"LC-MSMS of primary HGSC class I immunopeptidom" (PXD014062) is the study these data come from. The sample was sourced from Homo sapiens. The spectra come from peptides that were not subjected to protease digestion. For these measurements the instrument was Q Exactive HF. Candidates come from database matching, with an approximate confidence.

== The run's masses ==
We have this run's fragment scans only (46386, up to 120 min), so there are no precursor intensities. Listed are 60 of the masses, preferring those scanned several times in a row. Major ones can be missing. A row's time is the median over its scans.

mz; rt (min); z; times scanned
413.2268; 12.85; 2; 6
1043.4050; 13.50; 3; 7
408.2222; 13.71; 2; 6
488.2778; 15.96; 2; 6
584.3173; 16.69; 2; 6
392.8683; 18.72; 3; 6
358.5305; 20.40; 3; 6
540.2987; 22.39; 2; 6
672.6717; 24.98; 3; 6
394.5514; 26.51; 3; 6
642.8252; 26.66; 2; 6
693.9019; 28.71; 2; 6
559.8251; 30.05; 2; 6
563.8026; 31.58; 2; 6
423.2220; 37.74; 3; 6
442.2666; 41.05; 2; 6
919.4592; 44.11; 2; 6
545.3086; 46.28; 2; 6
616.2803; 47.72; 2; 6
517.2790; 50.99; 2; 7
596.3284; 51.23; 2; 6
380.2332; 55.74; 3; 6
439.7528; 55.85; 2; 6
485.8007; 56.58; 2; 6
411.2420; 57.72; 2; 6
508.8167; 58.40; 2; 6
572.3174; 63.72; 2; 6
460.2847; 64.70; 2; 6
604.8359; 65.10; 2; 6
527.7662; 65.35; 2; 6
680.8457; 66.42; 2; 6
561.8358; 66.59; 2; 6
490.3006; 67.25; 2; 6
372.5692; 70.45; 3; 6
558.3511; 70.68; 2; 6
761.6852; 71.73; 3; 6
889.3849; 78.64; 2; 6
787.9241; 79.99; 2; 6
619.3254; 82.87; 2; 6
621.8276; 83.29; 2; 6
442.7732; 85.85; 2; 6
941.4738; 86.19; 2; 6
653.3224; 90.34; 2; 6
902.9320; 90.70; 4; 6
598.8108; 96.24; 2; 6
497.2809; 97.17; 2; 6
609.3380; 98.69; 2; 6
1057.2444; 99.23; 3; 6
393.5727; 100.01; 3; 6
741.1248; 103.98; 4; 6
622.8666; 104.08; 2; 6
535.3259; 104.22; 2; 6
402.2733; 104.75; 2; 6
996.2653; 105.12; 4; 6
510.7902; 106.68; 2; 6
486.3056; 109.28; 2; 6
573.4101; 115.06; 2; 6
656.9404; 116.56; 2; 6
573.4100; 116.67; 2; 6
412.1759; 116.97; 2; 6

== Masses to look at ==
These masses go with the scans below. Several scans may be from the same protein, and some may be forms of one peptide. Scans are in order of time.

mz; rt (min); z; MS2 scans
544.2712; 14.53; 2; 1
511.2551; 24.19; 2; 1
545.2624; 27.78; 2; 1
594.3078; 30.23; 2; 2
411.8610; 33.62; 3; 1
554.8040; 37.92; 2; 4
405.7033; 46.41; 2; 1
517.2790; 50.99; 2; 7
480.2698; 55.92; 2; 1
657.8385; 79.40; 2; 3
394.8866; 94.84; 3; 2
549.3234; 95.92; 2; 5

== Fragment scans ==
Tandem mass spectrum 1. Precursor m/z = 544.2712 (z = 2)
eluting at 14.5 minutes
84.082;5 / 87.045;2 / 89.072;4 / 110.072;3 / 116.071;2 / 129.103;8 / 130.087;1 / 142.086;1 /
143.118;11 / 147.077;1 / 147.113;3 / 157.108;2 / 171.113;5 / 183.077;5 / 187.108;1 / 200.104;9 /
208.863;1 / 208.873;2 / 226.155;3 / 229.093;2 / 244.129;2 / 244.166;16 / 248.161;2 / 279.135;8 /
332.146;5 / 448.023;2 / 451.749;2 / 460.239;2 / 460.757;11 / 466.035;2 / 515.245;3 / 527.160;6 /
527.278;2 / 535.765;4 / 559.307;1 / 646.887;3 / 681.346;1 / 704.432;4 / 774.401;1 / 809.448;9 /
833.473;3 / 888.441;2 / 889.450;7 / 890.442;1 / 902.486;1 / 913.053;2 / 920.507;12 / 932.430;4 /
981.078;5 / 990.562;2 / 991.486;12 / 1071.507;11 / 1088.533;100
Leading candidate: AQNNTVTDPK (0.90)
Protein: Myotubularin-related protein 12 (MTMR12, Q9C0I1)
Peaks accounted for: {"147.113": "y1", "244.166": "y2", "460.239": "y4", "559.307": "y5", "774.401": "y7", "888.441": "y8", "200.104": "b2", "129.103": "y1-H2O", "130.087": "y1-NH3", "226.155": "y2-H2O", "183.077": "b2-NH3", "535.765": "precursor-NH3++", "84.082": "Imm-K-NH3"}

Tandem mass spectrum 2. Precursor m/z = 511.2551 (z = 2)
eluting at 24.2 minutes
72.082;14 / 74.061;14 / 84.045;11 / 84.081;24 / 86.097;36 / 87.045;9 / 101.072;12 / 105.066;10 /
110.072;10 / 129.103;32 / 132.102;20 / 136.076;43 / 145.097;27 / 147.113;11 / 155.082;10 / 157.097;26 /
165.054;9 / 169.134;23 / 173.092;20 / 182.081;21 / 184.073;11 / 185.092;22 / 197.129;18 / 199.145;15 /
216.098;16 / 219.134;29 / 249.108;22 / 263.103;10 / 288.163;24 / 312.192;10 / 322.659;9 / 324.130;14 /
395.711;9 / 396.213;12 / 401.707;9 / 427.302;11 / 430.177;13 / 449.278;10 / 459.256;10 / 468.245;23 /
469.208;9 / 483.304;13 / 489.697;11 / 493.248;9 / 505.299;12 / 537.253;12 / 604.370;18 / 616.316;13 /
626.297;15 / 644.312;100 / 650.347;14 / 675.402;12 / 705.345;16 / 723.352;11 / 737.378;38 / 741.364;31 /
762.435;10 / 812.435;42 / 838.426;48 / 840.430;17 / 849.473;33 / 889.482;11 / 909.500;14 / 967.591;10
Leading candidate: SQGRSQPVY (0.90)
Protein: Fibronectin type III domain-containing protein 1 (FNDC1, Q4ZHG4)
Peaks accounted for: {"182.081": "y1", "216.098": "b2", "644.312": "b6", "322.659": "b6++", "741.364": "b7", "840.430": "b8", "626.297": "b6-H2O", "723.352": "b7-H2O", "616.316": "a6", "812.435": "a8", "72.082": "Imm-V", "84.045": "Imm-Q-NH3", "101.072": "Imm-Q", "136.076": "Imm-Y"}

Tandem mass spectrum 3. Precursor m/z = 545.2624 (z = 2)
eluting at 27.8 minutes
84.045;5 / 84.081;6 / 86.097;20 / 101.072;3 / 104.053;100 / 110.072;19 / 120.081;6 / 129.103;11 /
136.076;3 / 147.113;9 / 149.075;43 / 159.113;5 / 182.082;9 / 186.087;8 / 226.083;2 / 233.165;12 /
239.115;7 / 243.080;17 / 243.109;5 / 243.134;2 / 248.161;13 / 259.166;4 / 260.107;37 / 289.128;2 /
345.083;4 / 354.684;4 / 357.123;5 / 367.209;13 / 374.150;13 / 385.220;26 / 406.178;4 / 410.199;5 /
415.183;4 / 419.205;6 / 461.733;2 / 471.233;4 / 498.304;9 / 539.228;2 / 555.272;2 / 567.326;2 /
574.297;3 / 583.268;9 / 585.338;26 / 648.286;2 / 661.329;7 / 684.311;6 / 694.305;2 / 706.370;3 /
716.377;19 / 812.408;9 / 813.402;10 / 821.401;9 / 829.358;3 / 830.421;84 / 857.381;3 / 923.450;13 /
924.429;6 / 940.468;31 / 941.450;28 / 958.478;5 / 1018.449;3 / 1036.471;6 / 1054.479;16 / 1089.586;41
Leading candidate: MQNMSIHTK (0.99)
Protein: Keratin, type II cytoskeletal 8 (KRT8, P05787) (or a close relative)
Peaks accounted for: {"147.113": "y1", "248.161": "y2", "385.220": "y3", "498.304": "y4", "585.338": "y5", "716.377": "y6", "830.421": "y7", "958.478": "y8", "260.107": "b2", "374.150": "b3", "129.103": "y1-H2O", "367.209": "y3-H2O", "567.326": "y5-H2O", "812.408": "y7-H2O", "940.468": "y8-H2O", "941.450": "y8-NH3", "471.233": "y8-NH3++", "243.080": "b2-NH3", "357.123": "b3-NH3", "239.115": "internal HT", "243.109": "internal QN", "84.045": "Imm-Q-NH3", "84.081": "Imm-K-NH3", "86.097": "Imm-L/I", "101.072": "Imm-Q", "104.053": "Imm-M", "110.072": "Imm-H"}

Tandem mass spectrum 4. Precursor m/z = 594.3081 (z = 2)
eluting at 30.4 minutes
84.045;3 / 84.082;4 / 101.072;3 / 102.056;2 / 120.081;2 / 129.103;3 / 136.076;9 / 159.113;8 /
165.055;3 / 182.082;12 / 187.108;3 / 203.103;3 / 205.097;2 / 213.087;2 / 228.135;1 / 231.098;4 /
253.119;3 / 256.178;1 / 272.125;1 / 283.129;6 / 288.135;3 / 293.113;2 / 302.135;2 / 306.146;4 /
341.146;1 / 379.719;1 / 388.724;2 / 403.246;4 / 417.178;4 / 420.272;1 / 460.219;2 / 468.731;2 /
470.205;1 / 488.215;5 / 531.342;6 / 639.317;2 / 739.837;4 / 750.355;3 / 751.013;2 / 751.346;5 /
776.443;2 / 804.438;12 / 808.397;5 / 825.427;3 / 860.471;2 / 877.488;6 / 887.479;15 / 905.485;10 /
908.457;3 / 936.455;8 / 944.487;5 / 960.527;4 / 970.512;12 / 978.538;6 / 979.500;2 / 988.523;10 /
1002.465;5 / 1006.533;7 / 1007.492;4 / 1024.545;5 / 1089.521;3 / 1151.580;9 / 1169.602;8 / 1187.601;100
Leading candidate: RVFKSGETTY (0.99)
Protein: E3 ubiquitin-protein ligase UBR1 (UBR1, Q8IWV7)
Peaks accounted for: {"182.082": "y1", "283.129": "y2", "256.178": "b2", "403.246": "b3", "531.342": "b4", "804.438": "b7", "905.485": "b8", "1006.533": "b9", "887.479": "b8-H2O", "988.523": "b9-H2O", "776.443": "a7", "877.488": "a8", "978.538": "a9", "1187.601": "precursor", "84.045": "Imm-E-H2O", "84.082": "Imm-K-NH3", "102.056": "Imm-E", "120.081": "Imm-F", "136.076": "Imm-Y"}

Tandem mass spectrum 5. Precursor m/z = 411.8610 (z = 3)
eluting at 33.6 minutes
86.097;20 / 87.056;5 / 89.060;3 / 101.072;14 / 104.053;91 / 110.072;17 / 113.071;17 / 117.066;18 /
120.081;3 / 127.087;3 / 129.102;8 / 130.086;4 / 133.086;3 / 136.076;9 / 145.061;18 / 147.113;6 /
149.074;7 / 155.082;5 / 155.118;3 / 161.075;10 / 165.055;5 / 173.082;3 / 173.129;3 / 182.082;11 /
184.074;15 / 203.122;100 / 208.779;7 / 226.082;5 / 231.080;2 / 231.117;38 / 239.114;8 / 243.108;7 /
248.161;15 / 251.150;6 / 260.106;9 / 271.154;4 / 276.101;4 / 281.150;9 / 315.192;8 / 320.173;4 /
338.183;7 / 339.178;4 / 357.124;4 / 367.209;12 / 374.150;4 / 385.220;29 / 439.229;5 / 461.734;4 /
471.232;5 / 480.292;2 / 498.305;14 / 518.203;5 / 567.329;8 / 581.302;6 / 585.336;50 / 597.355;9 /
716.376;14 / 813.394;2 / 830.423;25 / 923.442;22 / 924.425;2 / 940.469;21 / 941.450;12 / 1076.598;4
Relative to scan 3, the neutral mass is about 144.05 Da heavier. Shared peaks include that scan's y1, y2, y3, y4, y5, y6 and y7. Moved by the same mass: that scan's b3 to 518.203 (b5 here).
Leading candidate: SGMQNMSIHTK (0.99)
Protein: Keratin, type II cytoskeletal 8 (KRT8, P05787) (or a close relative)
Peaks accounted for: {"147.113": "y1", "248.161": "y2", "385.220": "y3", "498.305": "y4", "585.336": "y5", "716.376": "y6", "830.423": "y7", "145.061": "b2", "276.101": "b3", "518.203": "b5", "129.102": "y1-H2O", "130.086": "y1-NH3", "367.209": "y3-H2O", "480.292": "y4-H2O", "567.329": "y5-H2O", "813.394": "y7-NH3", "940.469": "y8-H2O", "941.450": "y8-NH3", "471.232": "y8-NH3++", "117.066": "a2", "239.114": "internal HT", "243.108": "internal QN", "251.150": "internal IH", "260.106": "internal MQ", "320.173": "internal SIH-H2O", "338.183": "internal SIH", "374.150": "internal MQN", "439.229": "internal SIHT", "86.097": "Imm-L/I", "87.056": "Imm-N", "101.072": "Imm-Q", "104.053": "Imm-M", "110.072": "Imm-H"}

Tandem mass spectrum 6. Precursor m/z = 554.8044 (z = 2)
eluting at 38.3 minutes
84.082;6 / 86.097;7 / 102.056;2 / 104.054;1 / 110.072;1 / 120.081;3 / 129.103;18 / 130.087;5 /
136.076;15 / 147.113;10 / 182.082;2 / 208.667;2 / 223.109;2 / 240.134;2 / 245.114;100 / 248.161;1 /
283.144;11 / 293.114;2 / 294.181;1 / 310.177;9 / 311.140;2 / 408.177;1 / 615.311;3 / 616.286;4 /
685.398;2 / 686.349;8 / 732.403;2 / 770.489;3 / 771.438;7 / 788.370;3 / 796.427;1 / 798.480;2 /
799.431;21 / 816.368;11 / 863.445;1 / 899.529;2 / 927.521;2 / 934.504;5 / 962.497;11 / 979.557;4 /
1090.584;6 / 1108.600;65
Leading candidate: ERTVEALYK (0.99)
Protein: Solute carrier family 25 member 3 (SLC25A3, Q00325)
Peaks accounted for: {"147.113": "y1", "310.177": "y2", "979.557": "y8", "615.311": "b5", "686.349": "b6", "799.431": "b7", "962.497": "b8", "129.103": "y1-H2O", "130.087": "y1-NH3", "102.056": "a1", "771.438": "a7", "934.504": "a8", "1108.600": "precursor", "84.082": "Imm-K-NH3", "86.097": "Imm-L/I", "136.076": "Imm-Y"}

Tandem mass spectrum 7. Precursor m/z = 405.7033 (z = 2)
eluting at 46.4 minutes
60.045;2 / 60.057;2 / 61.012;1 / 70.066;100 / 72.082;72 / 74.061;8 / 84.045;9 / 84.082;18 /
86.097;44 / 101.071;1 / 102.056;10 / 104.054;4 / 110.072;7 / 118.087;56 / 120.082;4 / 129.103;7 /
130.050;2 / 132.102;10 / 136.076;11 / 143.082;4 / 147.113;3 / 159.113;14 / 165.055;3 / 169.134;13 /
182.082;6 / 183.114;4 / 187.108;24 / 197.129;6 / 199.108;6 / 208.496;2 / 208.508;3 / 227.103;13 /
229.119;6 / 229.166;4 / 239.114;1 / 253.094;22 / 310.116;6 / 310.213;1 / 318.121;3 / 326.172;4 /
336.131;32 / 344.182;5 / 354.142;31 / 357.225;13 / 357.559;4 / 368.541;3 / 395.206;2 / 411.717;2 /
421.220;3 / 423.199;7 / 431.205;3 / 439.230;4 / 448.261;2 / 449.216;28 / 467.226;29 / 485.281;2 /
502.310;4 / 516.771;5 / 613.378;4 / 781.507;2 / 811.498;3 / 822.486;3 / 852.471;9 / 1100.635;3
Leading candidate: TPPGGGPDL (0.45); alternatively DHTIPEV (0.05)
The evidence is split between these peptides.
Protein: Lymphocyte activation gene 3 protein (LAG3, P18627), if the peptide is right
Peaks accounted for (best match): {"132.102": "y1", "344.182": "y3", "199.108": "b2", "467.226": "b6", "229.119": "y2-H2O", "326.172": "y3-H2O", "449.216": "b6-H2O", "74.061": "a1", "439.230": "a6", "70.066": "Imm-P", "86.097": "Imm-L/I"}

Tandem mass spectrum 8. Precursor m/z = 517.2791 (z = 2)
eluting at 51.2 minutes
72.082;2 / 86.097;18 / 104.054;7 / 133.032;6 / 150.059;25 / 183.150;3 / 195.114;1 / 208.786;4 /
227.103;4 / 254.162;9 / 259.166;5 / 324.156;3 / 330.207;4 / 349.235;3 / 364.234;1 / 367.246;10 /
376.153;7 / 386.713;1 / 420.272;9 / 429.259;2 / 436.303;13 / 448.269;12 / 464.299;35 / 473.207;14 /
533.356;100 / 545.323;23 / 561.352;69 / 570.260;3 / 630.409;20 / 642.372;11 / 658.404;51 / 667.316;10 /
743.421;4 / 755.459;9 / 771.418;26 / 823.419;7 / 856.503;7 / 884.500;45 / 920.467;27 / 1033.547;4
Leading candidate: LPRPPPPEM (0.99)
Protein: Solute carrier family 25 member 3 (SLC25A3, Q00325)
Peaks accounted for: {"150.059": "y1", "376.153": "y3", "473.207": "y4", "570.260": "y5", "667.316": "y6", "823.419": "y7", "920.467": "y8", "367.246": "b3", "464.299": "b4", "561.352": "b5", "658.404": "b6", "755.459": "b7", "884.500": "b8", "349.235": "b3-H2O", "183.150": "a2", "436.303": "a4", "533.356": "a5", "630.409": "a6", "856.503": "a8", "1033.547": "precursor", "195.114": "internal PP", "227.103": "internal PE", "254.162": "internal PR", "324.156": "internal PPE", "448.269": "internal PRPP", "545.323": "internal PRPPP", "642.372": "internal PRPPPP", "86.097": "Imm-L/I", "104.054": "Imm-M"}

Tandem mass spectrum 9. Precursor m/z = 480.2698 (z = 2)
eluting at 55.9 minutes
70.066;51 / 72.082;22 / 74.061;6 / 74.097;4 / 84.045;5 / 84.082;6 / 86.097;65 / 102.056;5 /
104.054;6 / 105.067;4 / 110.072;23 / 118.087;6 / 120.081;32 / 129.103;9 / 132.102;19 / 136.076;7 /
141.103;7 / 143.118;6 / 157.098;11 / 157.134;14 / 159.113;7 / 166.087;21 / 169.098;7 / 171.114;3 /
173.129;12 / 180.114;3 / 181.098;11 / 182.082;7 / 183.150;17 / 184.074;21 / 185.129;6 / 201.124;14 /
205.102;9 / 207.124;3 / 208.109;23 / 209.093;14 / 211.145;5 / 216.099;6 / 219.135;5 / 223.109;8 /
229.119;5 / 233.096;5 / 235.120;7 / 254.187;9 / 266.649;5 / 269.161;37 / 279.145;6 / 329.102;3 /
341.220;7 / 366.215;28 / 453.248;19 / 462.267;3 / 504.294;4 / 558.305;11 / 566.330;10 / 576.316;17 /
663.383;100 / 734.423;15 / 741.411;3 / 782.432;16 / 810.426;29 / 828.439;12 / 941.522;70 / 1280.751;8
Leading candidate: QPAPISPHL (0.99)
Protein: Calcium-binding and coiled-coil domain-containing protein 1 (CALCOCO1, Q9P1Z2)
Peaks accounted for: {"132.102": "y1", "269.161": "y2", "366.215": "y3", "453.248": "y4", "566.330": "y5", "663.383": "y6", "734.423": "y7", "828.439": "b8", "208.109": "b2-H2O", "209.093": "b2-NH3", "279.145": "b3-H2O", "576.316": "b6-H2O", "810.426": "b8-H2O", "141.103": "internal PA-CO", "169.098": "internal PA", "173.129": "internal IS-CO", "183.150": "internal PI-CO", "201.124": "internal IS", "207.124": "internal PH-CO", "211.145": "internal PI", "235.120": "internal PH", "70.066": "Imm-P", "84.045": "Imm-Q-NH3", "86.097": "Imm-L/I", "110.072": "Imm-H"}

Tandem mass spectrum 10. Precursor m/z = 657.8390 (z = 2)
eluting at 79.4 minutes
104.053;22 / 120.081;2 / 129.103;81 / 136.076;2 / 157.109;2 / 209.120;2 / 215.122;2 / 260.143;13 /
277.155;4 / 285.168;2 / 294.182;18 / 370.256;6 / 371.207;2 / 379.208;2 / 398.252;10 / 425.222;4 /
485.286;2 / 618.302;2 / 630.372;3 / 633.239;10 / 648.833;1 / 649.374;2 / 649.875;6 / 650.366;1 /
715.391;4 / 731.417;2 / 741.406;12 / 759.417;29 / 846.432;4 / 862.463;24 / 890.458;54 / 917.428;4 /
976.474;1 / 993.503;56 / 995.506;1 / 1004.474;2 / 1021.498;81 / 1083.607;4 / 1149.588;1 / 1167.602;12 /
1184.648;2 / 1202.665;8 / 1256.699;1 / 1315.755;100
Leading candidate: RQIPYTMMKF (0.99)
Protein: Solute carrier family 25 member 3 (SLC25A3, Q00325)
Peaks accounted for: {"294.182": "y2", "425.222": "y3", "917.428": "y7", "285.168": "b2", "398.252": "b3", "759.417": "b6", "890.458": "b7", "1021.498": "b8", "1149.588": "b9", "277.155": "y2-NH3", "741.406": "b6-H2O", "371.207": "b6-H2O++", "1004.474": "b8-NH3", "370.256": "a3", "731.417": "a6", "862.463": "a7", "993.503": "a8", "648.833": "precursor-H2O++", "260.143": "internal MK", "104.053": "Imm-M", "120.081": "Imm-F", "136.076": "Imm-Y"}

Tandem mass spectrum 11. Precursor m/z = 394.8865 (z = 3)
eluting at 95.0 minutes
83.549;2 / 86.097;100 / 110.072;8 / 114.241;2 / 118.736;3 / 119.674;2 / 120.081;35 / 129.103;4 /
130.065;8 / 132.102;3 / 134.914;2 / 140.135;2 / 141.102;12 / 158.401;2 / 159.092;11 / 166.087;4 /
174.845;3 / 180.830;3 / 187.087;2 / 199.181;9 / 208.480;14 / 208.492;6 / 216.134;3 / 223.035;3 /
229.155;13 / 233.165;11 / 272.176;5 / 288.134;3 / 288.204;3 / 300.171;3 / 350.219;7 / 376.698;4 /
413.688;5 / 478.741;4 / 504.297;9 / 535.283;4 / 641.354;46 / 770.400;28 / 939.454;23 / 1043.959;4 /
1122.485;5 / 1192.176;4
Leading candidate: ILWEHCIRL (0.99)
Protein: Syndetin (VPS50, Q96JG6)
Peaks accounted for: {"132.102": "y1", "288.204": "y2", "504.297": "y4", "641.354": "y5", "770.400": "y6", "478.741": "y7++", "535.283": "y8++", "376.698": "y6-H2O++", "939.454": "y7-NH3", "199.181": "a2", "272.176": "internal LW-CO", "300.171": "internal LW", "86.097": "Imm-L/I", "110.072": "Imm-H", "159.092": "Imm-W"}

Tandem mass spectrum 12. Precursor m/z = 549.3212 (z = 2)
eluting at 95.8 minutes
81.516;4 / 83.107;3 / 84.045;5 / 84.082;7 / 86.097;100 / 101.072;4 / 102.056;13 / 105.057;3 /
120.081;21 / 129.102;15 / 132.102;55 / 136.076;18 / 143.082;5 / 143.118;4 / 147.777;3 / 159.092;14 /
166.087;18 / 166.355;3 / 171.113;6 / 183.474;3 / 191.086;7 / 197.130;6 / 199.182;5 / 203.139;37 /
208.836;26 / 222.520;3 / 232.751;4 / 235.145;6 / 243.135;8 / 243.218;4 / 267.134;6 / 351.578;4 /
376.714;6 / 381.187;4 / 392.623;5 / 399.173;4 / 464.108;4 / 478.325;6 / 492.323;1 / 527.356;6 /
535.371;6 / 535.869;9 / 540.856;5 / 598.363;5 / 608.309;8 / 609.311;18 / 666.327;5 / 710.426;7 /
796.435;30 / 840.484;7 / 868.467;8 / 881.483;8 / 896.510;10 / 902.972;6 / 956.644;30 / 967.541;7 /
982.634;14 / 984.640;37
Leading candidate: no confident match

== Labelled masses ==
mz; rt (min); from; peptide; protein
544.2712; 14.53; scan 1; AQNNTVTDPK; MTMR12
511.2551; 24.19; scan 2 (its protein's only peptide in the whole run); SQGRSQPVY; FNDC1 (rests on one peptide)
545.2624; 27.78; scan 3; MQNMSIHTK; KRT8 (or a close relative)
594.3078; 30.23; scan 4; RVFKSGETTY; UBR1
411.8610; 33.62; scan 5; SGMQNMSIHTK; KRT8 (or a close relative)
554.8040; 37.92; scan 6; ERTVEALYK; SLC25A3
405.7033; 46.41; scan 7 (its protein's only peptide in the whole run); TPPGGGPDL (only a guess); LAG3, if the peptide is right (rests on one peptide)
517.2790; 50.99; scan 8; LPRPPPPEM; SLC25A3
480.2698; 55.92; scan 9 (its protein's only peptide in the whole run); QPAPISPHL; CALCOCO1 (rests on one peptide)
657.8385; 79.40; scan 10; RQIPYTMMKF; SLC25A3
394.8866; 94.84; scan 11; ILWEHCIRL; VPS50
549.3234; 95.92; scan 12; unknown; -

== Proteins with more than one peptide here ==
- Scans 3 and 5: 2 peptides of Keratin, type II cytoskeletal 8 (KRT8, P05787). These scans cover residues 404-414 of its 483 residues.
- Scans 6, 8 and 10: 3 peptides of Solute carrier family 25 member 3 (SLC25A3, Q00325). These scans cover residues 226-235, 239-247 and 342-350 of its 362 residues.